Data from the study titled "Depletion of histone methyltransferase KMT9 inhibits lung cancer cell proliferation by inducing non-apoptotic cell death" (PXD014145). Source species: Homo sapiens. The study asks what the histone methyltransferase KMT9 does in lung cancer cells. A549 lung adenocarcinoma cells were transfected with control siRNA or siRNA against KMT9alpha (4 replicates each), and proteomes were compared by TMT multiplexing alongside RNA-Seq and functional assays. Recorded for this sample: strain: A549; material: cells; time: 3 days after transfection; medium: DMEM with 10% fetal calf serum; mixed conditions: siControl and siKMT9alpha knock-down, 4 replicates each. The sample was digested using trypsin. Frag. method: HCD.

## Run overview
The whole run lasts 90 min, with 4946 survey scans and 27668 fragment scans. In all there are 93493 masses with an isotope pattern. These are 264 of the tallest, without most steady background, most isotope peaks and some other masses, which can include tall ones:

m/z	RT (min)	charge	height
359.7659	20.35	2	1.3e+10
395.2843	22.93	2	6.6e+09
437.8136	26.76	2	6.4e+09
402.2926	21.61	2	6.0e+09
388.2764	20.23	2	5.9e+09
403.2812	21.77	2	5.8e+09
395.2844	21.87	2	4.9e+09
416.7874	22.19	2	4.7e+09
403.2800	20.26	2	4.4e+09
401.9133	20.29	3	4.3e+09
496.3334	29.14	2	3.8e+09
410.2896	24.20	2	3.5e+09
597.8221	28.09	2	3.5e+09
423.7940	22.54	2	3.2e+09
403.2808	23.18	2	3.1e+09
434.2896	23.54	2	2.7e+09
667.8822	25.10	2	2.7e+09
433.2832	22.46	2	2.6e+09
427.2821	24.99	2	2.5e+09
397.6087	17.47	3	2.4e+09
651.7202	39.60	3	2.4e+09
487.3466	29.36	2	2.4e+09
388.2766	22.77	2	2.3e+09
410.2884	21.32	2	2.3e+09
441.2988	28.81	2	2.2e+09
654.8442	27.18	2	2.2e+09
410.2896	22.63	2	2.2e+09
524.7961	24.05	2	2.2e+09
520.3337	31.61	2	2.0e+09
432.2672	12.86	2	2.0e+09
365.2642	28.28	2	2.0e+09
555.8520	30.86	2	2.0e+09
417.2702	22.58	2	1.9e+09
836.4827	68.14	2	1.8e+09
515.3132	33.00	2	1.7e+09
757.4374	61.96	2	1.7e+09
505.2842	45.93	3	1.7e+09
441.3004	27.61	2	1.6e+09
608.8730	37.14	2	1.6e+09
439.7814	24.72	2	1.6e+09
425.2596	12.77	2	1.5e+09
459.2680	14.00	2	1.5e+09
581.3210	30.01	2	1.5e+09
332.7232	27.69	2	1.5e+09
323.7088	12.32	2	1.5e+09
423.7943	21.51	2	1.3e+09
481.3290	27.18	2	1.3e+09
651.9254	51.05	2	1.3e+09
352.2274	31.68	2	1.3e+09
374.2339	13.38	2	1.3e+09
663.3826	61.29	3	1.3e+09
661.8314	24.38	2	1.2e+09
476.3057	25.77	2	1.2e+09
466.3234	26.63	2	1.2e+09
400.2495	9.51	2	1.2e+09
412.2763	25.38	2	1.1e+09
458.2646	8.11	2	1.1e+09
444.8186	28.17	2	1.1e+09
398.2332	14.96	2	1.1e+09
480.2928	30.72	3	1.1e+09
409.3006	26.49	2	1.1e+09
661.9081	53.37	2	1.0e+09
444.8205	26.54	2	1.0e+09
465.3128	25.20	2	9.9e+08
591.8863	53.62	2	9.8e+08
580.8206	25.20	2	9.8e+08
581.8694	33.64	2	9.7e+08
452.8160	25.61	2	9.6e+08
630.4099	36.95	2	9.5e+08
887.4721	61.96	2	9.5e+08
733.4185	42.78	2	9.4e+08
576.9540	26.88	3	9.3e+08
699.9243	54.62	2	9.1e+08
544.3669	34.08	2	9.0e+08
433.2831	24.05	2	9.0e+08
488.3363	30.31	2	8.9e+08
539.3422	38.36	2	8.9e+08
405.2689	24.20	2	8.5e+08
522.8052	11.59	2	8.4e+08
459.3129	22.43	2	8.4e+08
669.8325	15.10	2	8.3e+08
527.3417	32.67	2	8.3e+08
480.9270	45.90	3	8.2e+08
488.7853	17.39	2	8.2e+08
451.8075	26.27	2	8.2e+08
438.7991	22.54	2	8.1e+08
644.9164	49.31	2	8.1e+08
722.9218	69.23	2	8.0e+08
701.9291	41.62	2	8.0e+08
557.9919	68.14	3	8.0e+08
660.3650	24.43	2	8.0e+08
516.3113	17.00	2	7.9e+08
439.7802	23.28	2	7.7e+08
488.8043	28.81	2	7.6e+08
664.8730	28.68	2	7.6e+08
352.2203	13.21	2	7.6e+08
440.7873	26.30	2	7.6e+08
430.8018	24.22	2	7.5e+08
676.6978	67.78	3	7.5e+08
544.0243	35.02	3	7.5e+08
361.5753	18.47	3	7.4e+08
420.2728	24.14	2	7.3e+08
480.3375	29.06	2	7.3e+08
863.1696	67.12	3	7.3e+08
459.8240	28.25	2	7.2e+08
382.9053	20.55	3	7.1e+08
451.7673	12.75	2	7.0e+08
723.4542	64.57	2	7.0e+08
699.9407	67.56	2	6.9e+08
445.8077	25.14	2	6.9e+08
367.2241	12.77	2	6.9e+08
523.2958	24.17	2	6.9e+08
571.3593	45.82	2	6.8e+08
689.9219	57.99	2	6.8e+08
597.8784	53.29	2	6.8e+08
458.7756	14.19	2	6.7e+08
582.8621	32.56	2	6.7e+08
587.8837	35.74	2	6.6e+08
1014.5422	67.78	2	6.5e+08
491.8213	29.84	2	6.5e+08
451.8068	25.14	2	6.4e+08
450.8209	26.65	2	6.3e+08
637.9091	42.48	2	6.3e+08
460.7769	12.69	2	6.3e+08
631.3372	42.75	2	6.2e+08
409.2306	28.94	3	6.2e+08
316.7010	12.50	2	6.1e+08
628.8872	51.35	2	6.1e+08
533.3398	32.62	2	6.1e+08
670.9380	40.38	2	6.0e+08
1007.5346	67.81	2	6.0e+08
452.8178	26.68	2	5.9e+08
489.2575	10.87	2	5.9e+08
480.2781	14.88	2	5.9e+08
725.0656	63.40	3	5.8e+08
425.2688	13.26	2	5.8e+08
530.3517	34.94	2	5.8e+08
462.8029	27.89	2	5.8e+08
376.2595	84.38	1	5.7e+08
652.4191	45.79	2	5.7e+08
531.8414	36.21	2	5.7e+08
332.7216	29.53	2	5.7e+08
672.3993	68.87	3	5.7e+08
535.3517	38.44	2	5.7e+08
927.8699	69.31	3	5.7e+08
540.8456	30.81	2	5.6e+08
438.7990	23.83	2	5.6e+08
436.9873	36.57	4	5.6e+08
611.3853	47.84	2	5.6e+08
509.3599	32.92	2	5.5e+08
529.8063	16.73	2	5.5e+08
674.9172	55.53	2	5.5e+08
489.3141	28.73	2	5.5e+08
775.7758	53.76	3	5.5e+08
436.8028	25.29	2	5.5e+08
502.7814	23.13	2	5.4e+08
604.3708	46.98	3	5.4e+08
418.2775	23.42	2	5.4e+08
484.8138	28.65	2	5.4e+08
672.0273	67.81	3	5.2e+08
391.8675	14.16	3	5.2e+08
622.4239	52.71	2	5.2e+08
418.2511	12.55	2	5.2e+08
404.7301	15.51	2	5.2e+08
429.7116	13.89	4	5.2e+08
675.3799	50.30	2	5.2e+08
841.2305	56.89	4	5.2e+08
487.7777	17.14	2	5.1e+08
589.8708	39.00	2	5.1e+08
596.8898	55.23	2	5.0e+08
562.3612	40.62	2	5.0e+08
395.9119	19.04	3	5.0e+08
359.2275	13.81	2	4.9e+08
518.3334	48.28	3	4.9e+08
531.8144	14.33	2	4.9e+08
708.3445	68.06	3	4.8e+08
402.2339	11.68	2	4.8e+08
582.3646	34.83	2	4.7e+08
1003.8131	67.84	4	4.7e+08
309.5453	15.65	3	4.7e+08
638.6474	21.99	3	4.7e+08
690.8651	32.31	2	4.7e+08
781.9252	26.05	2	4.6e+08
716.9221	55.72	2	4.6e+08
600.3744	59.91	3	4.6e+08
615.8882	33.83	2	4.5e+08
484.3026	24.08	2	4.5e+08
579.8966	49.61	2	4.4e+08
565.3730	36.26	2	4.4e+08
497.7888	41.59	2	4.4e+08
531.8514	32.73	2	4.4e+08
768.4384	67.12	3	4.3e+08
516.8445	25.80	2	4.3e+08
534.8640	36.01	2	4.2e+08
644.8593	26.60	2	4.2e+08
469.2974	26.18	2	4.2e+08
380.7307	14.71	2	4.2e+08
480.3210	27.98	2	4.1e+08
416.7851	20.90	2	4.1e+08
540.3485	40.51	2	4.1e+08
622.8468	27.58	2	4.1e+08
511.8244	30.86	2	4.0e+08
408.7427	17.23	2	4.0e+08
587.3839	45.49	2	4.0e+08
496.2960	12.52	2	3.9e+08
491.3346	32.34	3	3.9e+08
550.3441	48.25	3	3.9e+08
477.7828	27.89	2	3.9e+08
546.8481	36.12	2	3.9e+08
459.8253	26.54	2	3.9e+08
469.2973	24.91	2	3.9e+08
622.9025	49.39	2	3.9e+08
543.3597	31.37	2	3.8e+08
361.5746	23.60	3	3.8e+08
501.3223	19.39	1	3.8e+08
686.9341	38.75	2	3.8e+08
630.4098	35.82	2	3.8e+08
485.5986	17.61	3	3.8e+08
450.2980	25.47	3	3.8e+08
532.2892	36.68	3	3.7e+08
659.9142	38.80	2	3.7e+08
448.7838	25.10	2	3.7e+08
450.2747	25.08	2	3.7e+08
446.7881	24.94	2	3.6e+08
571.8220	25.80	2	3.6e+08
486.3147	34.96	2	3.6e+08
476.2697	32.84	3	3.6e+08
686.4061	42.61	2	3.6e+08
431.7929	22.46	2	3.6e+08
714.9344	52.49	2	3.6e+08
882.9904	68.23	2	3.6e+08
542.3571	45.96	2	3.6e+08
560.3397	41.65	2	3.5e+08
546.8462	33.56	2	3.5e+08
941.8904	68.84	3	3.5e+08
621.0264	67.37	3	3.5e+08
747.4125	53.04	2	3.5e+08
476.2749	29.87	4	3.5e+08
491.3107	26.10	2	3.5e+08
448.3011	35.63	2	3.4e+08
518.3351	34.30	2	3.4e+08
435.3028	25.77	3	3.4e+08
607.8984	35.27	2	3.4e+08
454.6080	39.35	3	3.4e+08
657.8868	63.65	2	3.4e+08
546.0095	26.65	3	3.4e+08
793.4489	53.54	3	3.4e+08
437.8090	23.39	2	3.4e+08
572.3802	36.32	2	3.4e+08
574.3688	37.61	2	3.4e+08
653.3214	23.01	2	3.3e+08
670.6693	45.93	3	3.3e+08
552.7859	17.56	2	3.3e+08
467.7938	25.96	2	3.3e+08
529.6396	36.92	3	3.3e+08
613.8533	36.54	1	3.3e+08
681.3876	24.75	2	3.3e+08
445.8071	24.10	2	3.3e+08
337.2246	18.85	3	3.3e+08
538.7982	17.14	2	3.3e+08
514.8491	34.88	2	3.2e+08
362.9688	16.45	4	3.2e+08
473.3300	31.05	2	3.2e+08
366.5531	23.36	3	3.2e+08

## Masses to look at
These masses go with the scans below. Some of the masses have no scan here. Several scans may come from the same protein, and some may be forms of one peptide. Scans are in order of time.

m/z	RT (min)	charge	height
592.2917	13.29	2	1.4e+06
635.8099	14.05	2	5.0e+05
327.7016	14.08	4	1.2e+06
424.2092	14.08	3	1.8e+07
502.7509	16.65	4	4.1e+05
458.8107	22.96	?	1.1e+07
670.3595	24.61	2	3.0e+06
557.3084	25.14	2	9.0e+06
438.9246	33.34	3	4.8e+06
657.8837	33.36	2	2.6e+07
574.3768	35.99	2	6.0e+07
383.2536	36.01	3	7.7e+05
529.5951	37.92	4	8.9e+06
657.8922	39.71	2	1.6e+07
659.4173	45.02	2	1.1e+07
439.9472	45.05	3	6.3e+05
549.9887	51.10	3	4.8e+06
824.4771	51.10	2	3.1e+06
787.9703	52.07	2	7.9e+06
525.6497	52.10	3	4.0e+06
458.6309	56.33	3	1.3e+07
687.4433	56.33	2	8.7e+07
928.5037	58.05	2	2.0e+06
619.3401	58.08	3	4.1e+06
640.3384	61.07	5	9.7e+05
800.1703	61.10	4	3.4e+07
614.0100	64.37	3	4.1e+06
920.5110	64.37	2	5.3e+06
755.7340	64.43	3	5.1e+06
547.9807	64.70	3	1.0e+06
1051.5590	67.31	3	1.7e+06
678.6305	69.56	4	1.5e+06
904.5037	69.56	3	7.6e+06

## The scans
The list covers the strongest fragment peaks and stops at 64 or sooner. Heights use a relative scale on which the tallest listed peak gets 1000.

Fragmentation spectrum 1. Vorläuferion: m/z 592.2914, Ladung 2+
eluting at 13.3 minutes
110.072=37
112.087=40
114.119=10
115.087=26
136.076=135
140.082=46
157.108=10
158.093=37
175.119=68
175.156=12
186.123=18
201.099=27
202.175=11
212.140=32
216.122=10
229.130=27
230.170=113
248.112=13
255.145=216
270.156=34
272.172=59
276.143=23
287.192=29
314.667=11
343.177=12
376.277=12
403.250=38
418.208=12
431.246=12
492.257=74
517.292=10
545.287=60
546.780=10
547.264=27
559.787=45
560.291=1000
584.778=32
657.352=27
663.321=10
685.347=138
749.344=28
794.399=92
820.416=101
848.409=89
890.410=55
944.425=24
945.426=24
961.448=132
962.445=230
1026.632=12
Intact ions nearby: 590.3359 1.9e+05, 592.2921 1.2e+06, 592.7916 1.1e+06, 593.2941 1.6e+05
Top candidate: (+229.16)-GGSGGM(+15.99)GYPR (prob. 99%)
From: GTP-binding protein 10 (GTPBP10, A4D1E9)
Assignments: 175.119: y1 | 272.172: y2 | 492.257: y4 | 287.192: b1 | 431.246: b3 | 545.287: b5 | 749.344: b7 | 157.108: y1-18 | 158.093: y1-17 | 255.145: y2-17 | 418.208: y3-17 | 685.347: b7-64 | 848.409: b8-64 | 403.250: a3 | 517.292: a5 | 560.291: prec-64^2+ | 112.087: imm. R-17 | 136.076: imm. Y | 230.170: cleaved tag

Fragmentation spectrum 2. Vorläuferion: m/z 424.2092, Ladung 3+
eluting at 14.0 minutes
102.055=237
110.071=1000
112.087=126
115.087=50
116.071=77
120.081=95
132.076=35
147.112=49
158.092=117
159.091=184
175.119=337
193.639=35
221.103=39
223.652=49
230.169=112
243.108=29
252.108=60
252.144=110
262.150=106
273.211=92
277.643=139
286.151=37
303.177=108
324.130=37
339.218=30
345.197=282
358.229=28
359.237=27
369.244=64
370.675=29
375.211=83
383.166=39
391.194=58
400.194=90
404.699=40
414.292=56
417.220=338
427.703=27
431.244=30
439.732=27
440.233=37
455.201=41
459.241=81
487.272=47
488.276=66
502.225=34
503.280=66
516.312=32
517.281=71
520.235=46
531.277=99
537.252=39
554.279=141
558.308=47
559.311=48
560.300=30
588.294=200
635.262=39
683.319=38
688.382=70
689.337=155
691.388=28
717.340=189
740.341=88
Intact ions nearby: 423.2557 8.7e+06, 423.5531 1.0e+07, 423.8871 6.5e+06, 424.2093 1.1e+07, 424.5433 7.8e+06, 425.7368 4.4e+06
Top candidate: (+229.16)-DWGEHNQR (prob. 99%)
From: Scaffold attachment factor B2 (SAFB2, Q14151)
Assignments: 175.119: y1 | 303.177: y2 | 417.220: y3 | 554.279: y4 | 277.643: y4^2+ | 683.319: y5 | 740.341: y6 | 370.675: y6^2+ | 345.197: b1 | 531.277: b2 | 588.294: b3 | 717.340: b4 | 427.703: b5^2+ | 158.092: y1-17 | 286.151: y2-17 | 400.194: y3-17 | 537.252: y4-17 | 455.201: y7-17^2+ | 503.280: a2 | 560.300: a3 | 243.108: internal NQ | 252.108: internal HN | 324.130: internal GEH | 102.055: imm. E | 110.071: imm. H | 112.087: imm. R-17 | 159.091: imm. W | 230.169: cleaved tag

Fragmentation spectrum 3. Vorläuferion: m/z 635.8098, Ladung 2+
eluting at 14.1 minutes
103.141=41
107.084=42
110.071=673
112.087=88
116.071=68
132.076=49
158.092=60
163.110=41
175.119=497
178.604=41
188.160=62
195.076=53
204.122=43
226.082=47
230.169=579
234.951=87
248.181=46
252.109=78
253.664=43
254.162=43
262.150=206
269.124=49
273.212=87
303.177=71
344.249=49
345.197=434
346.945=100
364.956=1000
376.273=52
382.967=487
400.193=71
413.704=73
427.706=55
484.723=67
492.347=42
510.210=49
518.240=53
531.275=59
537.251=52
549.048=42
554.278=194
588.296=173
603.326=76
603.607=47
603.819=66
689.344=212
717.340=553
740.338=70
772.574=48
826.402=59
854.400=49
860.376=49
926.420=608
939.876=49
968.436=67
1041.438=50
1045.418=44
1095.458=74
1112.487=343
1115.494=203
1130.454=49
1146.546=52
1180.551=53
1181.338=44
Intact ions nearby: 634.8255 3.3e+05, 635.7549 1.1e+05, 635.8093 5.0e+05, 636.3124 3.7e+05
Same neutral mass as scan 2, at another charge and at about the same time. The peaks in common include that scan's b2, b3, b4, b5^2+, y1, y2, y4 and y6.
Top candidate: (+229.16)-DWGEHNQR (prob. 99%)
From: Scaffold attachment factor B2 (SAFB2, Q14151)
Assignments: 175.119: y1 | 303.177: y2 | 554.278: y4 | 740.338: y6 | 926.420: y7 | 345.197: b1 | 531.275: b2 | 588.296: b3 | 717.340: b4 | 854.400: b5 | 427.706: b5^2+ | 968.436: b6 | 484.723: b6^2+ | 158.092: y1-17 | 400.193: y3-17 | 537.251: y4-17 | 689.344: a4 | 826.402: a5 | 252.109: internal HN | 510.210: internal WGEH | 110.071: imm. H | 112.087: imm. R-17 | 230.169: cleaved tag

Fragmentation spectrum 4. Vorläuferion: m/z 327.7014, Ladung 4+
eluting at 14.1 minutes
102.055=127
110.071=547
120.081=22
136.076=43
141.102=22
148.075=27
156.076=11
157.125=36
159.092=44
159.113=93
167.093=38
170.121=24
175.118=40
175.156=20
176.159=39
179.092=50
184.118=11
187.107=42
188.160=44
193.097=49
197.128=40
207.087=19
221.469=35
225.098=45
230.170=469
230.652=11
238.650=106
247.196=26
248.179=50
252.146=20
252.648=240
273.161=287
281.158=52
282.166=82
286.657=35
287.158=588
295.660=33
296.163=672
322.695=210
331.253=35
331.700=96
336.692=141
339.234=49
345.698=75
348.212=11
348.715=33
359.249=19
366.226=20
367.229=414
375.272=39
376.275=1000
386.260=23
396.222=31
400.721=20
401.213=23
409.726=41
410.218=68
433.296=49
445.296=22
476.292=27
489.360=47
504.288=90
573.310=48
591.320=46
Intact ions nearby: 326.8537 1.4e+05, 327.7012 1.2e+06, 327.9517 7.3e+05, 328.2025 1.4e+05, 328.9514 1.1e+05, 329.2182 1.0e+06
Top candidate: (+229.16)-HHSVEIK(+229.16) (prob. 99%)
From: Scaffold attachment factor B2 (SAFB2, Q14151)
Assignments: 376.275: y1 | 489.360: y2 | 367.229: b1 | 184.118: b1^2+ | 504.288: b2 | 252.648: b2^2+ | 591.320: b3 | 296.163: b3^2+ | 345.698: b4^2+ | 410.218: b5^2+ | 359.249: y1-17 | 573.310: b3-18 | 287.158: b3-18^2+ | 336.692: b4-18^2+ | 401.213: b5-18^2+ | 339.234: a1 | 476.292: a2 | 159.113: internal SV-28 | 187.107: internal SV | 207.087: internal HS-18 | 225.098: internal HS | 102.055: imm. E | 110.071: imm. H | 230.170: cleaved tag

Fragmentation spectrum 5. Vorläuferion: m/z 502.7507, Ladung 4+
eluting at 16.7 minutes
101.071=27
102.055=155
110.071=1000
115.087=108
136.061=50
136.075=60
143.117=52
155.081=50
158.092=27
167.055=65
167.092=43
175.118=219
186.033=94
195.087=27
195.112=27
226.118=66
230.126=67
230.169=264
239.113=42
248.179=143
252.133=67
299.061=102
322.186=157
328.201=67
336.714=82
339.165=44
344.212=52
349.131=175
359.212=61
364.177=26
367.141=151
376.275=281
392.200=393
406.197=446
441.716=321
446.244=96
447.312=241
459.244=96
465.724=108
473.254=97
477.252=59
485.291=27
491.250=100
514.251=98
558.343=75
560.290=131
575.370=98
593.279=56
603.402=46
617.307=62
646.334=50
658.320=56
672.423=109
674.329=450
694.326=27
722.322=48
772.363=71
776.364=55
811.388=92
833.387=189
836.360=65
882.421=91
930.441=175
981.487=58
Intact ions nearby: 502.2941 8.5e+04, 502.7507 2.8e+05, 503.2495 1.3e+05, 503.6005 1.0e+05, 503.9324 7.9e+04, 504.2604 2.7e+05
Top candidate: (+229.16)-NESGGHAVPPGSETHFR (prob. 99%)
From: BolA-like protein 1 (BOLA1, Q9Y3E2)
Assignments: 175.118: y1 | 322.186: y2 | 459.244: y3 | 230.126: y3^2+ | 776.364: y6 | 833.387: y7 | 930.441: y8 | 465.724: y8^2+ | 514.251: y9^2+ | 344.212: b1 | 473.254: b2 | 560.290: b3 | 617.307: b4 | 674.329: b5 | 811.388: b6 | 406.197: b6^2+ | 882.421: b7 | 441.716: b7^2+ | 981.487: b8 | 491.250: b8^2+ | 158.092: y1-17 | 646.334: a5 | 155.081: internal PG | 167.092: internal GH-28 | 195.087: internal GH | 195.112: internal PP | 239.113: internal TH | 252.133: internal PPG | 339.165: internal PPGS | 102.055: imm. E | 110.071: imm. H | 230.169: cleaved tag

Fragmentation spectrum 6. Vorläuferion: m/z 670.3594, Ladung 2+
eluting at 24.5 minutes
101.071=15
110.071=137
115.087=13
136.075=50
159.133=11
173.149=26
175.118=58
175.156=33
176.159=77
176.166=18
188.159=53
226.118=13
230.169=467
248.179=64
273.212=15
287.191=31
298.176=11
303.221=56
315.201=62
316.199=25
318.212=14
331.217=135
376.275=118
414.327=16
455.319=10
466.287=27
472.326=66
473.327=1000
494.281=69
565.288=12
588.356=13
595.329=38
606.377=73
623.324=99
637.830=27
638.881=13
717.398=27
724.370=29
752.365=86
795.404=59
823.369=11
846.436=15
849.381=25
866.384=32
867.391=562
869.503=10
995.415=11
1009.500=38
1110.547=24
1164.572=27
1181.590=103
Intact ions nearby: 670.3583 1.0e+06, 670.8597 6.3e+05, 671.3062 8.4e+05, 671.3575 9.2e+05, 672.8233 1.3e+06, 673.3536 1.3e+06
Top candidate: (+229.16)-TYEEDPK(+229.16) (prob. 99%)
From: ATP-dependent RNA helicase DHX29 (DHX29, Q7Z478)
Assignments: 376.275: y1 | 473.327: y2 | 588.356: y3 | 717.398: y4 | 846.436: y5 | 1009.500: y6 | 331.217: b1 | 494.281: b2 | 623.324: b3 | 752.365: b4 | 867.391: b5 | 455.319: y2-18 | 849.381: b5-18 | 303.221: a1 | 466.287: a2 | 595.329: a3 | 724.370: a4 | 136.075: imm. Y | 230.169: cleaved tag

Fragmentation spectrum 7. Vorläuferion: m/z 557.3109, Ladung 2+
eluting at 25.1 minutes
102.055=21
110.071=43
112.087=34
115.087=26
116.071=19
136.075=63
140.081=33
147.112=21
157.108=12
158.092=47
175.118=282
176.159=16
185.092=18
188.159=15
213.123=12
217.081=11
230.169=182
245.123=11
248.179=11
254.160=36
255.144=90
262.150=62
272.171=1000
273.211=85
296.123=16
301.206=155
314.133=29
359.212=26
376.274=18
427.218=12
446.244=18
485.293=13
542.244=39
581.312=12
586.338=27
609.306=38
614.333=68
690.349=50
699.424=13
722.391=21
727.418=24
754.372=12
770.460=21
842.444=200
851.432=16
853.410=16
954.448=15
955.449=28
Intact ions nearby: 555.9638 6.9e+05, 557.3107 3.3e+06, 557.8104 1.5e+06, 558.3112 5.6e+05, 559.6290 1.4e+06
Top candidate: (+229.16)-APSEIDPR (prob. 99%)
From: Tetratricopeptide repeat protein 4 (TTC4, O95801)
Assignments: 175.118: y1 | 272.171: y2 | 301.206: b1 | 485.293: b3 | 614.333: b4 | 727.418: b5 | 842.444: b6 | 157.108: y1-18 | 158.092: y1-17 | 254.160: y2-18 | 255.144: y2-17 | 273.211: a1 | 586.338: a4 | 699.424: a5 | 185.092: internal PS | 217.081: internal SE | 296.123: internal PSE-18 | 314.133: internal PSE | 427.218: internal PSEI | 542.244: internal PSEID | 102.055: imm. E | 112.087: imm. R-17 | 230.169: cleaved tag

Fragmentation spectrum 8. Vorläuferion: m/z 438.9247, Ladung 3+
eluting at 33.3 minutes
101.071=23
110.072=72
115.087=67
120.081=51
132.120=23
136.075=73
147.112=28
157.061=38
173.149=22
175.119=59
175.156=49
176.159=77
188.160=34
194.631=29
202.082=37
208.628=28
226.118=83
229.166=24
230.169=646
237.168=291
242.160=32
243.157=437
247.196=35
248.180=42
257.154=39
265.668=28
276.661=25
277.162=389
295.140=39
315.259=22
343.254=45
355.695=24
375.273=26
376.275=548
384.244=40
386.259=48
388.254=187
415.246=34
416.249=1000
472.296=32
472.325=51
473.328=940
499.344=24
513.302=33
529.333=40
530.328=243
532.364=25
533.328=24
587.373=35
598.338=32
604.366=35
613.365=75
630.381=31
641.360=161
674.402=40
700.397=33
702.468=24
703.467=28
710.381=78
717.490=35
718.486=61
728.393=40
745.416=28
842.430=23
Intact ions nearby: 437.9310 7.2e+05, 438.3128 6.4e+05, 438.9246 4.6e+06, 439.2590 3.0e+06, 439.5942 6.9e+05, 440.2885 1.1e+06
Top candidate: (+229.16)-WPQSNPK(+229.16) (prob. 99%)
From: Apoptotic chromatin condensation inducer in the nucleus (ACIN1, Q9UKV3)
Assignments: 376.275: y1 | 473.328: y2 | 237.168: y2^2+ | 587.373: y3 | 674.402: y4 | 416.249: b1 | 513.302: b2 | 641.360: b3 | 728.393: b4 | 842.430: b5 | 710.381: b4-18 | 388.254: a1 | 613.365: a3 | 700.397: a4 | 202.082: internal SN | 226.118: internal PQ | 101.071: imm. Q | 230.169: cleaved tag

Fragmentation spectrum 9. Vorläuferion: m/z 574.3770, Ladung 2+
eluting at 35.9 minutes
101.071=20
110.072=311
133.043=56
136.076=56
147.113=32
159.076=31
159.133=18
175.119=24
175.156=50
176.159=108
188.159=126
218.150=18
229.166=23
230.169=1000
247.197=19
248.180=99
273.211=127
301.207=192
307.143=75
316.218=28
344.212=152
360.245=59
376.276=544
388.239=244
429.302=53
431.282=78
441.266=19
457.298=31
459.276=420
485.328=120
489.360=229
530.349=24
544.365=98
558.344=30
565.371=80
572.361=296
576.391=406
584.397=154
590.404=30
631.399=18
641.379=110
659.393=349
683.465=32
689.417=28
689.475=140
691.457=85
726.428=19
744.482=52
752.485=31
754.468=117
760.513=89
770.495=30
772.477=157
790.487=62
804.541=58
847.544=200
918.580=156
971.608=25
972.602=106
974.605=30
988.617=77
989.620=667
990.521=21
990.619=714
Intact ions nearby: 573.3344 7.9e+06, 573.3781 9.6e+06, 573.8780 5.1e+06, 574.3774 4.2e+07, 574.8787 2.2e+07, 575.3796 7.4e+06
Top candidate: (+229.16)-ASAISIK(+229.16) (prob. 99%)
From: PEST proteolytic signal-containing nuclear protein (PCNP, Q8WW12)
Assignments: 376.276: y1 | 489.360: y2 | 576.391: y3 | 689.475: y4 | 760.513: y5 | 847.544: y6 | 301.207: b1 | 388.239: b2 | 459.276: b3 | 572.361: b4 | 659.393: b5 | 772.477: b6 | 441.266: b3-18 | 641.379: b5-18 | 754.468: b6-18 | 273.211: a1 | 360.245: a2 | 431.282: a3 | 544.365: a4 | 631.399: a5 | 744.482: a6 | 565.371: prec-18^2+ | 159.076: internal SA | 230.169: cleaved tag

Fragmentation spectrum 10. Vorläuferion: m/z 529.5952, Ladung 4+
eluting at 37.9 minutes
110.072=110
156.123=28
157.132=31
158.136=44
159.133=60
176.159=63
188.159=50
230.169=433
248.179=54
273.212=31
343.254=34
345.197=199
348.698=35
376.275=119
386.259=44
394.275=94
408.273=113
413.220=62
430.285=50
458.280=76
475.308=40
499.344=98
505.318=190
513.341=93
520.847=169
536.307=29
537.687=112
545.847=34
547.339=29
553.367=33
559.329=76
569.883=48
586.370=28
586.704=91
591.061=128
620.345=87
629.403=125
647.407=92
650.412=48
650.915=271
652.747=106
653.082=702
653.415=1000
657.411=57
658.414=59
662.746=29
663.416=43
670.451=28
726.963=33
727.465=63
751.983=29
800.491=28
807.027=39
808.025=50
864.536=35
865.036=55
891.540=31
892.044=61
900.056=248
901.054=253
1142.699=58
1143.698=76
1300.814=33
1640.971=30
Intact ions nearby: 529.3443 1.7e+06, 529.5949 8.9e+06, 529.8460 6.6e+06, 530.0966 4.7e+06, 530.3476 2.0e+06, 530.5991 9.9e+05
Top candidate: (+229.16)-DIK(+229.16)PIIK(+229.16)DEK(+229.16) (prob. 99%)
From: Scaffold attachment factor B2 (SAFB2, Q14151)
Assignments: 376.275: y1 | 505.318: y2 | 620.345: y3 | 545.847: y5^2+ | 1300.814: y7 | 650.915: y7^2+ | 553.367: y8^3+ | 591.061: y9^3+ | 345.197: b1 | 458.280: b2 | 408.273: b3^2+ | 513.341: b5^2+ | 569.883: b6^2+ | 499.344: b7^3+ | 537.687: b8^3+ | 430.285: a2 | 230.169: cleaved tag

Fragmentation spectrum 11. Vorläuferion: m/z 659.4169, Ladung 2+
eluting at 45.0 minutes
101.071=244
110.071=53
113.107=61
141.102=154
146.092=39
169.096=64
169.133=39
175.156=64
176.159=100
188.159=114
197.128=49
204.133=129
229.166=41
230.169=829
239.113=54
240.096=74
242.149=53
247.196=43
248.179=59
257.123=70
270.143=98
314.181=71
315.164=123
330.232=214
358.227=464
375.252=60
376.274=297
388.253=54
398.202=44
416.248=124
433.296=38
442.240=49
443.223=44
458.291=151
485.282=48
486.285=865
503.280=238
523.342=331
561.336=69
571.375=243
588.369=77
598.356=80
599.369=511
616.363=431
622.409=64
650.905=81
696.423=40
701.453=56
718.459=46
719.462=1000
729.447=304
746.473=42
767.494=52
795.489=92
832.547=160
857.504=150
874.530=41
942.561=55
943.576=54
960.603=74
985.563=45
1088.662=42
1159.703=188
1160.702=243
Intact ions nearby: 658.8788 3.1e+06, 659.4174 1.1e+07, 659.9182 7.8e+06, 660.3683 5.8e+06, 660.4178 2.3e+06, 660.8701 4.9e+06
Top candidate: (+229.16)-QQLPVFK(+229.16) (prob. 90%) / (+229.16)-QQIPVFK(+229.16) (prob. 5%)
The sequence fits with Ile and with Leu.
From: ATP-dependent RNA helicase DHX29 (DHX29, Q7Z478) (or a close relative)
Assignments (top candidate): 376.274: y1 | 523.342: y2 | 622.409: y3 | 719.462: y4 | 832.547: y5 | 960.603: y6 | 358.227: b1 | 486.285: b2 | 599.369: b3 | 696.423: b4 | 795.489: b5 | 942.561: b6 | 701.453: y4-18 | 943.576: y6-17 | 330.232: a1 | 458.291: a2 | 571.375: a3 | 767.494: a5 | 650.905: prec-17^2+ | 169.133: internal PV-28 | 197.128: internal PV | 242.149: internal QL | 101.071: imm. Q | 230.169: cleaved tag

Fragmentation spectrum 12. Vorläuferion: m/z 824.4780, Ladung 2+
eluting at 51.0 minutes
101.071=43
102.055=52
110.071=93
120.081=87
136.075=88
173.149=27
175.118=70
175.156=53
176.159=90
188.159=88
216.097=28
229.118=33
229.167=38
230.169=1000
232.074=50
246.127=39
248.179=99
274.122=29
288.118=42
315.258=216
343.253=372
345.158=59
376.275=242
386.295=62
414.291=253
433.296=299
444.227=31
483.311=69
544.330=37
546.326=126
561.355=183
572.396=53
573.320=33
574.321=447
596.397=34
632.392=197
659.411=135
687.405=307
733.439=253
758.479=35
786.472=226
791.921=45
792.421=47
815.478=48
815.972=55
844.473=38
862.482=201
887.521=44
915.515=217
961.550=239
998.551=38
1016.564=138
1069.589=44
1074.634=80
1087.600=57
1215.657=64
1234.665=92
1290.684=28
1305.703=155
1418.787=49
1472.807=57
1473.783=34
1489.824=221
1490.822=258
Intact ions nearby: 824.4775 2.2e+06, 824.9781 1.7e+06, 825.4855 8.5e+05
Top candidate: (+229.16)-LAC(+57.02)IVETAQGK(+229.16) (prob. 99%)
From: ATP-dependent RNA helicase DHX29 (DHX29, Q7Z478)
Assignments: 376.275: y1 | 433.296: y2 | 561.355: y3 | 632.392: y4 | 733.439: y5 | 862.482: y6 | 961.550: y7 | 1074.634: y8 | 1234.665: y9 | 1305.703: y10 | 343.253: b1 | 414.291: b2 | 574.321: b3 | 687.405: b4 | 786.472: b5 | 915.515: b6 | 1016.564: b7 | 1087.600: b8 | 1215.657: b9 | 544.330: y3-17 | 844.473: y6-18 | 998.551: b7-18 | 1069.589: b8-18 | 315.258: a1 | 386.295: a2 | 546.326: a3 | 659.411: a4 | 758.479: a5 | 887.521: a6 | 815.478: prec-18^2+ | 815.972: prec-17^2+ | 229.118: internal VE | 232.074: internal AC(+57.02) | 246.127: internal C(+57.02)I-28 | 274.122: internal C(+57.02)I | 345.158: internal AC(+57.02)I | 444.227: internal AC(+57.02)IV | 101.071: imm. Q | 102.055: imm. E | 230.169: cleaved tag

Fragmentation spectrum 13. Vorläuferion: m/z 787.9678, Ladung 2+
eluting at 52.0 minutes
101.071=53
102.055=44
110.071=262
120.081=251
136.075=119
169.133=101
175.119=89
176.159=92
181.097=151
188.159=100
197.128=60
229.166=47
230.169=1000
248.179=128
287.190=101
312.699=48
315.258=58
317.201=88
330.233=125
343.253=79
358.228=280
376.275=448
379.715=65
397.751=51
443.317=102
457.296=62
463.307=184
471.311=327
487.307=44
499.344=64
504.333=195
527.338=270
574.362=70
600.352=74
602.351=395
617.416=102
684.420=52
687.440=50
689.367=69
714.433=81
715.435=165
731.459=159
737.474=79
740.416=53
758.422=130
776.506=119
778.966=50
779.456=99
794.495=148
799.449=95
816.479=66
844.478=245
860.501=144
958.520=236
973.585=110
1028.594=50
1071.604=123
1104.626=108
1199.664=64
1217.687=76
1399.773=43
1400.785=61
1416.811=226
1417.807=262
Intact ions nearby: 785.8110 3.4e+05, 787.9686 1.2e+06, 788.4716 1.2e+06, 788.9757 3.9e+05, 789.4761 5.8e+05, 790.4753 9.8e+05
Top candidate: (+229.16)-GALMLENLQK(+229.16) (prob. 99%)
From: Apoptotic chromatin condensation inducer in the nucleus (ACIN1, Q9UKV3)
Assignments: 376.275: y1 | 504.333: y2 | 617.416: y3 | 731.459: y4 | 860.501: y5 | 973.585: y6 | 1104.626: y7 | 287.190: b1 | 358.228: b2 | 471.311: b3 | 602.351: b4 | 715.435: b5 | 844.478: b6 | 958.520: b7 | 1071.604: b8 | 1199.664: b9 | 714.433: y4-17 | 600.352: y8-18^2+ | 330.233: a2 | 443.317: a3 | 687.440: a5 | 816.479: a6 | 778.966: prec-18^2+ | 779.456: prec-17^2+ | 101.071: imm. Q | 102.055: imm. E | 230.169: cleaved tag

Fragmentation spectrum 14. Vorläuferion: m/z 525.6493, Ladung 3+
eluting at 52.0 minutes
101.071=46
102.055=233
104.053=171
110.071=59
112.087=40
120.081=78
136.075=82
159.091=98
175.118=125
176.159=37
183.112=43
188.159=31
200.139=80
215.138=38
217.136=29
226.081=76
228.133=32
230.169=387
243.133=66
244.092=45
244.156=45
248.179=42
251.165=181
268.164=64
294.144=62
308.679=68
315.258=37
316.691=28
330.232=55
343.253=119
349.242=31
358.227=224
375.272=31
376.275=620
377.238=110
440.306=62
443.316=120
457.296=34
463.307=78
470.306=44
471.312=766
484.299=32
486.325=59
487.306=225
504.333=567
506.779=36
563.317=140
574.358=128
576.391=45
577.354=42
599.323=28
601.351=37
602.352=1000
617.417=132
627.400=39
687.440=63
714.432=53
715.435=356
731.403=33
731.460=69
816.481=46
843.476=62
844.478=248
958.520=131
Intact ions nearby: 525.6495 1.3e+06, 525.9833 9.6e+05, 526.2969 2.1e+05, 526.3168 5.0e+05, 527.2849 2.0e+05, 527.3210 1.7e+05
The same neutral mass as scan 13, at another charge and at about the same time. The peaks in common include scan 13's b4, b5, b6, b7, y1, y2, y3 and y4.
Top candidate: (+229.16)-GALMLENLQK(+229.16) (prob. 99%)
From: Apoptotic chromatin condensation inducer in the nucleus (ACIN1, Q9UKV3)
Assignments: 376.275: y1 | 504.333: y2 | 617.417: y3 | 731.460: y4 | 358.227: b2 | 471.312: b3 | 602.352: b4 | 715.435: b5 | 844.478: b6 | 958.520: b7 | 486.325: y2-18 | 244.156: y2-17^2+ | 714.432: y4-17 | 843.476: y5-17 | 330.232: a2 | 443.316: a3 | 574.358: a4 | 687.440: a5 | 816.481: a6 | 200.139: internal NL-28 | 215.138: internal LE-28 | 226.081: internal EN-18 | 228.133: internal NL | 243.133: internal LE | 244.092: internal EN | 101.071: imm. Q | 102.055: imm. E | 104.053: imm. M | 230.169: cleaved tag

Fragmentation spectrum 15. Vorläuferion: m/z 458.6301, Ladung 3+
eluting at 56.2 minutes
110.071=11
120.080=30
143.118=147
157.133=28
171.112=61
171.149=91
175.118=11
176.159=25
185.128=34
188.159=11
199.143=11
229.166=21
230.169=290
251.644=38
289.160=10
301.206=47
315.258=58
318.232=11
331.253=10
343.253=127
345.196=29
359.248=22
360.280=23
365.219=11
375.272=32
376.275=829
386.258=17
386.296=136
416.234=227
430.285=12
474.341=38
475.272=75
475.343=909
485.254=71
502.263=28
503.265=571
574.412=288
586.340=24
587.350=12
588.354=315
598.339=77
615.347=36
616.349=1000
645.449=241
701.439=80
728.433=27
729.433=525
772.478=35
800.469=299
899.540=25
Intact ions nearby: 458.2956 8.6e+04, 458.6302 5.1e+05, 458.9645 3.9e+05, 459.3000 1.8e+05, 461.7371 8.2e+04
Top candidate: (+229.16)-ADSLLAVVK(+229.16) (prob. 99%)
From: Scaffold attachment factor B2 (SAFB2, Q14151) (or a close relative)
Assignments: 376.275: y1 | 475.343: y2 | 574.412: y3 | 645.449: y4 | 301.206: b1 | 416.234: b2 | 503.265: b3 | 616.349: b4 | 729.433: b5 | 800.469: b6 | 899.540: b7 | 359.248: y1-17 | 485.254: b3-18 | 598.339: b4-18 | 475.272: a3 | 588.354: a4 | 701.439: a5 | 772.478: a6 | 143.118: internal AV-28 | 157.133: internal LA-28 | 171.112: internal AV | 171.149: internal VV-28 | 185.128: internal LA | 199.143: internal VV | 230.169: cleaved tag

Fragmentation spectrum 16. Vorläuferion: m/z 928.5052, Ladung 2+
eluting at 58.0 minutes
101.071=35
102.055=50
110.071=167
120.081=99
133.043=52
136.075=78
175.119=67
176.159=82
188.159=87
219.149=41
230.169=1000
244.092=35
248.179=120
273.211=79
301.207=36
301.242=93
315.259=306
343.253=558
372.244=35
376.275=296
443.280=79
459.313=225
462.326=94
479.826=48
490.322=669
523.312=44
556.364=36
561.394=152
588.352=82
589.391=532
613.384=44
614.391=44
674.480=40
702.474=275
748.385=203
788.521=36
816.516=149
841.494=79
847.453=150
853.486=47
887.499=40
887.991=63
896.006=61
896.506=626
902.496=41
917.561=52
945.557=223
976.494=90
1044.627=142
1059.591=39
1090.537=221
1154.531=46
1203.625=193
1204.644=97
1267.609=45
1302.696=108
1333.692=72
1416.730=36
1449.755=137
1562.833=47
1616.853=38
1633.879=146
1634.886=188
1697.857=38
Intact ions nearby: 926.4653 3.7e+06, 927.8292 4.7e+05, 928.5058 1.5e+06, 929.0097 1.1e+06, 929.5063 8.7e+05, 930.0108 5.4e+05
Top candidate: (+229.16)-LFVINEVC(+57.02)EM(+15.99)K(+229.16) (prob. 99%)
From: Ribosome biogenesis protein BRX1 homolog (BRIX1, Q8TDN6)
Assignments: 376.275: y1 | 523.312: y2 | 1154.531: y7 | 1267.609: y8 | 343.253: b1 | 490.322: b2 | 589.391: b3 | 702.474: b4 | 816.516: b5 | 945.557: b6 | 1044.627: b7 | 1333.692: b9 | 459.313: y2-64 | 588.352: y3-64 | 748.385: y4-64 | 847.453: y5-64 | 976.494: y6-64 | 1090.537: y7-64 | 1203.625: y8-64 | 1302.696: y9-64 | 1449.755: y10-64 | 1416.730: b10-64 | 315.259: a1 | 462.326: a2 | 561.394: a3 | 674.480: a4 | 788.521: a5 | 917.561: a6 | 896.506: prec-64^2+ | 244.092: internal NE | 102.055: imm. E | 120.081: imm. F | 133.043: imm. C(cam) | 230.169: cleaved tag

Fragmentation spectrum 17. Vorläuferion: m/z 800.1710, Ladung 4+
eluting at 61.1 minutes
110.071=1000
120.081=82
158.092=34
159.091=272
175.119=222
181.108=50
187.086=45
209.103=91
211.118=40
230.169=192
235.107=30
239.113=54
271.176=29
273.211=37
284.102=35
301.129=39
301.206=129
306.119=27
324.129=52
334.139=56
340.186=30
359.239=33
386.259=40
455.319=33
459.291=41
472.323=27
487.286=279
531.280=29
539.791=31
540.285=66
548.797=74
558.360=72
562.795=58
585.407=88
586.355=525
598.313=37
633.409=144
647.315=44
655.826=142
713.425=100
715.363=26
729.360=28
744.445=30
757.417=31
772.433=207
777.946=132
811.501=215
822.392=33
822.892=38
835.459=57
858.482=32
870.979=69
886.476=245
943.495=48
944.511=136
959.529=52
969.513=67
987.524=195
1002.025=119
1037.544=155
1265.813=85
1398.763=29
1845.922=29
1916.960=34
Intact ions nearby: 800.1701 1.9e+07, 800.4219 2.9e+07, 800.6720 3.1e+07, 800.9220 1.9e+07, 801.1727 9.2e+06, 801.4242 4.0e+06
Top candidate: (+229.16)-AWVWNTHADFADEC(+57.02)PK(+229.16)PELLAIR (prob. 99%)
From: Ran-specific GTPase-activating protein (RANBP1, P43487)
Assignments: 175.119: y1 | 359.239: y3 | 472.323: y4 | 585.407: y5 | 811.501: y7 | 1265.813: y9 | 633.409: y9^2+ | 713.425: y10^2+ | 777.946: y11^2+ | 835.459: y12^2+ | 870.979: y13^2+ | 944.511: y14^2+ | 1002.025: y15^2+ | 1037.544: y16^2+ | 301.206: b1 | 487.286: b2 | 586.355: b3 | 772.433: b4 | 886.476: b5 | 987.524: b6 | 562.795: b7^2+ | 598.313: b8^2+ | 655.826: b9^2+ | 729.360: b10^2+ | 822.392: b12^2+ | 158.092: y1-17 | 271.176: y2-17 | 969.513: b6-18 | 647.315: b9-17^2+ | 273.211: a1 | 459.291: a2 | 558.360: a3 | 858.482: a5 | 959.529: a6 | 181.108: internal HA-28 | 209.103: internal HA | 211.118: internal TH-28 | 239.113: internal TH | 301.129: internal WN | 324.129: internal HAD | 334.139: internal ADF | 340.186: internal PEL | 455.319: internal PK(+229.16) | 110.071: imm. H | 120.081: imm. F | 159.091: imm. W | 230.169: cleaved tag | 822.892: b12^2+ 13C

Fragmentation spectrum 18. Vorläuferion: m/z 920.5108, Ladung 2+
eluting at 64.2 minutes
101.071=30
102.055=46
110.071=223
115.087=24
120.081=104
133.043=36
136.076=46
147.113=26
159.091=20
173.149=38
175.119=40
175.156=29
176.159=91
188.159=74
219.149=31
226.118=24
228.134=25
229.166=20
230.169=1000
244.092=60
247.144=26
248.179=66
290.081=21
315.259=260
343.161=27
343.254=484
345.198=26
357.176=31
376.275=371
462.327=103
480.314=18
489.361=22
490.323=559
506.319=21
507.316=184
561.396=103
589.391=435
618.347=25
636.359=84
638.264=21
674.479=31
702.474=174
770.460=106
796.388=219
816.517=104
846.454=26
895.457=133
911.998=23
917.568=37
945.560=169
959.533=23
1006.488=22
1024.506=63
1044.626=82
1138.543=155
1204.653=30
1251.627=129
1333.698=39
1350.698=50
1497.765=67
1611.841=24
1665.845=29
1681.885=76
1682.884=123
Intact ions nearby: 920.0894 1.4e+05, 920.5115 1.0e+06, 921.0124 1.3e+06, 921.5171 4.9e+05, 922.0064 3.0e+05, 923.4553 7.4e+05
Relative to scan 16, the neutral mass is about 15.99 Da lighter. Recurring here: scan 16's b2, b3, b4, b5, b6, b7, b9 and y1. Moved by the same mass: scan 16's y2 to 507.316, y7 to 1138.543, y8 to 1251.627.
Top candidate: (+229.16)-LFVINEVC(+57.02)EMK(+229.16) (prob. 99%)
From: Ribosome biogenesis protein BRX1 homolog (BRIX1, Q8TDN6)
Assignments: 376.275: y1 | 507.316: y2 | 636.359: y3 | 796.388: y4 | 895.457: y5 | 1024.506: y6 | 1138.543: y7 | 1251.627: y8 | 1350.698: y9 | 1497.765: y10 | 343.254: b1 | 490.323: b2 | 589.391: b3 | 702.474: b4 | 816.517: b5 | 945.560: b6 | 1044.626: b7 | 1204.653: b8 | 1333.698: b9 | 618.347: y3-18 | 1006.488: y6-18 | 315.259: a1 | 462.327: a2 | 561.396: a3 | 674.479: a4 | 917.568: a6 | 911.998: prec-17^2+ | 219.149: internal FV-28 | 228.134: internal IN | 244.092: internal NE | 247.144: internal FV | 290.081: internal C(+57.02)E | 343.161: internal NEV | 357.176: internal INE | 102.055: imm. E | 120.081: imm. F | 133.043: imm. C(cam) | 230.169: cleaved tag

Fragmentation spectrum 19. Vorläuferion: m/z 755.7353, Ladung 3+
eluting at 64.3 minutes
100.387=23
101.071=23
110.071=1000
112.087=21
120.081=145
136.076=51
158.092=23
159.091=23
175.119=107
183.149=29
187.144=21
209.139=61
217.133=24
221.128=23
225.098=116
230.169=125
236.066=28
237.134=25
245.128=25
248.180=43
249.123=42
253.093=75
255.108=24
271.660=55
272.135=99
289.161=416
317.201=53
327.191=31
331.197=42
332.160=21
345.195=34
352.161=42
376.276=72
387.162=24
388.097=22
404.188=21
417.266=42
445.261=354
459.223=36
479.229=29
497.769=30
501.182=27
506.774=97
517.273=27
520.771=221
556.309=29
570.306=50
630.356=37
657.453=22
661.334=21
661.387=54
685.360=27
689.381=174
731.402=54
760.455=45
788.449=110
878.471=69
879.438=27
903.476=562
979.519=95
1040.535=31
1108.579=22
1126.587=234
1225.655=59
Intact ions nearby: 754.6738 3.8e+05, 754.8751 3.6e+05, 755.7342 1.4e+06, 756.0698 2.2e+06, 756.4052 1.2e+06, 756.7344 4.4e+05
Top candidate: (+229.16)-SQPFVDHVFTFTILDNR (prob. 99%)
From: Ribosome biogenesis protein BRX1 homolog (BRIX1, Q8TDN6)
Assignments: 175.119: y1 | 289.161: y2 | 404.188: y3 | 517.273: y4 | 630.356: y5 | 731.402: y6 | 878.471: y7 | 979.519: y8 | 1126.587: y9 | 1225.655: y10 | 317.201: b1 | 445.261: b2 | 689.381: b4 | 788.449: b5 | 903.476: b6 | 1040.535: b7 | 520.771: b7^2+ | 570.306: b8^2+ | 158.092: y1-17 | 272.135: y2-17 | 387.162: y3-17 | 1108.579: y9-18 | 685.360: b10-18^2+ | 417.266: a2 | 661.387: a4 | 760.455: a5 | 209.139: internal HV-28 | 217.133: internal PF-28 | 221.128: internal FT-28 | 225.098: internal DH-28 | 237.134: internal HV | 245.128: internal PF | 249.123: internal FT | 253.093: internal DH | 352.161: internal VDH | 459.223: internal PFVD | 101.071: imm. Q | 110.071: imm. H | 112.087: imm. R-17 | 120.081: imm. F | 230.169: cleaved tag

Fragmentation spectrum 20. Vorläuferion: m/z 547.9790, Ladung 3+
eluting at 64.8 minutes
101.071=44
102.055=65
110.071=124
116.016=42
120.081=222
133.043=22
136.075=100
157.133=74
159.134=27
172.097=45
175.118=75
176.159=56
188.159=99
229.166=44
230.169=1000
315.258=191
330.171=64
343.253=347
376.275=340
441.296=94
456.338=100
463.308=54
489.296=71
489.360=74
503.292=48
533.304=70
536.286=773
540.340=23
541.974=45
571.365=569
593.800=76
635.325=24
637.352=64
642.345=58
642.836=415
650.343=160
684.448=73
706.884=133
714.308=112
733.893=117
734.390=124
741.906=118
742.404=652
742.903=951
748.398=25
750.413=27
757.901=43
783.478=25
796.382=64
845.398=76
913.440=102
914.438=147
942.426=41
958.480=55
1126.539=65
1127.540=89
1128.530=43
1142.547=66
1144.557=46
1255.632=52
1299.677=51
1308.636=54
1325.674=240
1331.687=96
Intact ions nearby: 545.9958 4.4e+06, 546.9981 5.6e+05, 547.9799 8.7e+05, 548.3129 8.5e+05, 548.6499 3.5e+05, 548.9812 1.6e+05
Top candidate: (+229.16)-ILDILGETC(+57.02)K(+229.16), carrying a sodium ion in place of a proton (+21.982 Da) at an undetermined site (prob. 90%)
From: Scaffold attachment factor B2 (SAFB2, Q14151) (or a close relative)
Assignments: 376.275: y1 | 637.352: y3 | 845.398: y5 | 958.480: y6 | 536.286: y7^2+ | 593.800: y8^2+ | 1299.677: y9 | 650.343: y9^2+ | 343.253: b1 | 456.338: b2 | 571.365: b3 | 684.448: b4 | 315.258: a1 | 541.974: prec-18^3+ | 133.043: imm. C(cam) | 230.169: cleaved tag

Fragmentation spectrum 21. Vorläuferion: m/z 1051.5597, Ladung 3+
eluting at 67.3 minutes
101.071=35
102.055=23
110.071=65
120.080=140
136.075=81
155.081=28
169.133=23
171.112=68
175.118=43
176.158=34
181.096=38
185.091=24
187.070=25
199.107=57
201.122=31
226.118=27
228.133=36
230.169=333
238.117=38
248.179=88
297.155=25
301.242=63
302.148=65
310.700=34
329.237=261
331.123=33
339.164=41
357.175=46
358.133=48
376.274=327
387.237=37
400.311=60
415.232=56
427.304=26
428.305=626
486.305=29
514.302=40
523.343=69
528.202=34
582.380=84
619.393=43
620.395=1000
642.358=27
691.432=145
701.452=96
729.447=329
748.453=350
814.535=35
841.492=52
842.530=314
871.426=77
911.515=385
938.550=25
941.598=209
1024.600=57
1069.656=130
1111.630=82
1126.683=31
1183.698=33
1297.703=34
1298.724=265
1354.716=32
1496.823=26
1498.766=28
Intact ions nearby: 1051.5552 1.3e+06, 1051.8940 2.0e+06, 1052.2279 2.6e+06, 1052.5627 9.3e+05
Top candidate: (+229.16)-VVPGFIVQGGDPTGTGSGGESIYGAPFK(+229.16) (prob. 99%)
From: Spliceosome-associated protein CWC27 homolog (CWC27, Q6UX04)
Assignments: 376.274: y1 | 523.343: y2 | 620.395: y3 | 310.700: y3^2+ | 691.432: y4 | 748.453: y5 | 911.515: y6 | 1024.600: y7 | 1111.630: y8 | 1297.703: y10 | 1354.716: y11 | 1498.766: y13 | 329.237: b1 | 428.305: b2 | 582.380: b4 | 729.447: b5 | 842.530: b6 | 941.598: b7 | 1069.656: b8 | 1126.683: b9 | 1183.698: b10 | 1298.724: b11 | 1496.823: b13 | 301.242: a1 | 400.311: a2 | 701.452: a5 | 814.535: a6 | 155.081: internal PG | 171.112: internal PT-28 | 181.096: internal PT-18 | 187.070: internal GE | 199.107: internal PT | 201.122: internal SI | 226.118: internal GAP | 228.133: internal VQ | 302.148: internal PGF | 331.123: internal SGGE | 357.175: internal PTGT | 358.133: internal QGGD | 415.232: internal PGFI | 514.302: internal PGFIV | 642.358: internal PGFIVQ | 101.071: imm. Q | 102.055: imm. E | 120.080: imm. F | 136.075: imm. Y | 230.169: cleaved tag

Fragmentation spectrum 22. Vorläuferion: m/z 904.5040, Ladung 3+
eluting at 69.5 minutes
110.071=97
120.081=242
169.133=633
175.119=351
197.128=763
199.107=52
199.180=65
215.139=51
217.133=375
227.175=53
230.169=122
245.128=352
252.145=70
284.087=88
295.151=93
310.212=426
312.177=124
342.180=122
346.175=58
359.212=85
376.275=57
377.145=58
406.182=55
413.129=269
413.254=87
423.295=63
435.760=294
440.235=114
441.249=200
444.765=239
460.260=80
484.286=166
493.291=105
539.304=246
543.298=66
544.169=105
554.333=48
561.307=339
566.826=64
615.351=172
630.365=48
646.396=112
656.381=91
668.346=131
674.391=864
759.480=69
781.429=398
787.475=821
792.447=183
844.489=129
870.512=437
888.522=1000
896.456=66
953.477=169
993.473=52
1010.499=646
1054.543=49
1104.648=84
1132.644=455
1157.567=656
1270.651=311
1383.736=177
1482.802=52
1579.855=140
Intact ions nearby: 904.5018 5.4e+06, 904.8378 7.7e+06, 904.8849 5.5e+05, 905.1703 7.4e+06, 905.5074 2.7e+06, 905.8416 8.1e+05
Top candidate: (+229.16)-ETTLITPFPVLLFGGDIEVQHR (prob. 99%)
From: ATP-dependent RNA helicase DHX29 (DHX29, Q7Z478)
Assignments: 175.119: y1 | 312.177: y2 | 440.235: y3 | 539.304: y4 | 668.346: y5 | 781.429: y6 | 896.456: y7 | 953.477: y8 | 1010.499: y9 | 1157.567: y10 | 1270.651: y11 | 1383.736: y12 | 1482.802: y13 | 1579.855: y14 | 359.212: b1 | 460.260: b2 | 561.307: b3 | 674.391: b4 | 787.475: b5 | 888.522: b6 | 1132.644: b8 | 295.151: y2-17 | 993.473: y9-17 | 543.298: b3-18 | 656.381: b4-18 | 870.512: b6-18 | 646.396: a4 | 759.480: a5 | 1104.648: a8 | 169.133: internal PV-28 | 197.128: internal PV | 199.107: internal TP | 199.180: internal LI-28 | 215.139: internal TL | 217.133: internal PF-28 | 227.175: internal LI | 245.128: internal PF | 310.212: internal PVL | 342.180: internal PFP | 346.175: internal TPF | 377.145: internal FGGD | 423.295: internal PVLL | 441.249: internal PFPV | 554.333: internal PFPVL | 110.071: imm. H | 120.081: imm. F | 230.169: cleaved tag

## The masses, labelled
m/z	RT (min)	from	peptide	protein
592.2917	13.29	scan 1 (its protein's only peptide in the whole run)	(+229.16)-GGSGGM(+15.99)GYPR	GTPBP10 (rests on one peptide)
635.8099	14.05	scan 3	(+229.16)-DWGEHNQR	SAFB2
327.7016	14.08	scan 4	(+229.16)-HHSVEIK(+229.16)	SAFB2
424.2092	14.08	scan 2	(+229.16)-DWGEHNQR	SAFB2
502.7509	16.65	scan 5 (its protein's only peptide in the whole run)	(+229.16)-NESGGHAVPPGSETHFR	BOLA1 (rests on one peptide)
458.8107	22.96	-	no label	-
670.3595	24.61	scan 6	(+229.16)-TYEEDPK(+229.16)	DHX29
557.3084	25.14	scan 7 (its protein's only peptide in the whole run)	(+229.16)-APSEIDPR	TTC4 (rests on one peptide)
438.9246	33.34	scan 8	(+229.16)-WPQSNPK(+229.16)	ACIN1
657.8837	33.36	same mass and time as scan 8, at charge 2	(+229.16)-WPQSNPK(+229.16)	ACIN1
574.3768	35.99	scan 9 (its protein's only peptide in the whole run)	(+229.16)-ASAISIK(+229.16)	PCNP (rests on one peptide)
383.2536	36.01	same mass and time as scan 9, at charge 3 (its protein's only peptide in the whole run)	(+229.16)-ASAISIK(+229.16)	PCNP (rests on one peptide)
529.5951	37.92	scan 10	(+229.16)-DIK(+229.16)PIIK(+229.16)DEK(+229.16)	SAFB2
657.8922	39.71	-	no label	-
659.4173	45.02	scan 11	(+229.16)-QQLPVFK(+229.16)	DHX29 (or a close relative)
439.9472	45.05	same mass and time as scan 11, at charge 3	(+229.16)-QQLPVFK(+229.16)	DHX29 (or a close relative)
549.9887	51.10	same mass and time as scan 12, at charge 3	(+229.16)-LAC(+57.02)IVETAQGK(+229.16)	DHX29
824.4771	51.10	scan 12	(+229.16)-LAC(+57.02)IVETAQGK(+229.16)	DHX29
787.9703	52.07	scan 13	(+229.16)-GALMLENLQK(+229.16)	ACIN1
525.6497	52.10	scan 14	(+229.16)-GALMLENLQK(+229.16)	ACIN1
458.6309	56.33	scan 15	(+229.16)-ADSLLAVVK(+229.16)	SAFB2 (or a close relative)
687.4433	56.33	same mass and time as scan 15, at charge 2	(+229.16)-ADSLLAVVK(+229.16)	SAFB2 (or a close relative)
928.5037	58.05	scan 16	(+229.16)-LFVINEVC(+57.02)EM(+15.99)K(+229.16)	BRIX1
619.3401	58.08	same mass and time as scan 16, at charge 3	(+229.16)-LFVINEVC(+57.02)EM(+15.99)K(+229.16)	BRIX1
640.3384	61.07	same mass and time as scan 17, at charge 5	(+229.16)-AWVWNTHADFADEC(+57.02)PK(+229.16)PELLAIR	RANBP1
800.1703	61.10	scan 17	(+229.16)-AWVWNTHADFADEC(+57.02)PK(+229.16)PELLAIR	RANBP1
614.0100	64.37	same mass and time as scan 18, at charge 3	(+229.16)-LFVINEVC(+57.02)EMK(+229.16)	BRIX1
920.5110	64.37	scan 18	(+229.16)-LFVINEVC(+57.02)EMK(+229.16)	BRIX1
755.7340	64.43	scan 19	(+229.16)-SQPFVDHVFTFTILDNR	BRIX1
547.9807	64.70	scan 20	(+229.16)-ILDILGETC(+57.02)K(+229.16) with a sodium ion in place of a proton (+21.982 Da) (unlocalised)	SAFB2 (or a close relative)
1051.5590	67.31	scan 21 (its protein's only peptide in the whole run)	(+229.16)-VVPGFIVQGGDPTGTGSGGESIYGAPFK(+229.16)	CWC27 (rests on one peptide)
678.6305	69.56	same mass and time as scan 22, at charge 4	(+229.16)-ETTLITPFPVLLFGGDIEVQHR	DHX29
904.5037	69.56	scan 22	(+229.16)-ETTLITPFPVLLFGGDIEVQHR	DHX29

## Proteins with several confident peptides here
- Scans 2, 3, 4, 10, 15 and 20: 5 peptides of Scaffold attachment factor B2 (SAFB2, Q14151). These scans cover residues 216-225, 285-293, 389-398, 511-517 and 846-853 of its 953 residues. 2 of the peptides could also come from a close relative.
- Scans 6, 11, 12 and 22: 4 peptides of ATP-dependent RNA helicase DHX29 (DHX29, Q7Z478). These scans cover residues 209-215, 570-576, 1243-1253 and 1286-1307 of its 1369 residues. 1 of the peptides could also come from a close relative.
- Scans 8, 13 and 14: 2 peptides of Apoptotic chromatin condensation inducer in the nucleus (ACIN1, Q9UKV3). These scans cover residues 104-113 and 1074-1080 of its 1341 residues.
- Scans 16, 18 and 19: 2 peptides of Ribosome biogenesis protein BRX1 homolog (BRIX1, Q8TDN6). These scans cover residues 100-110 and 198-214 of its 353 residues.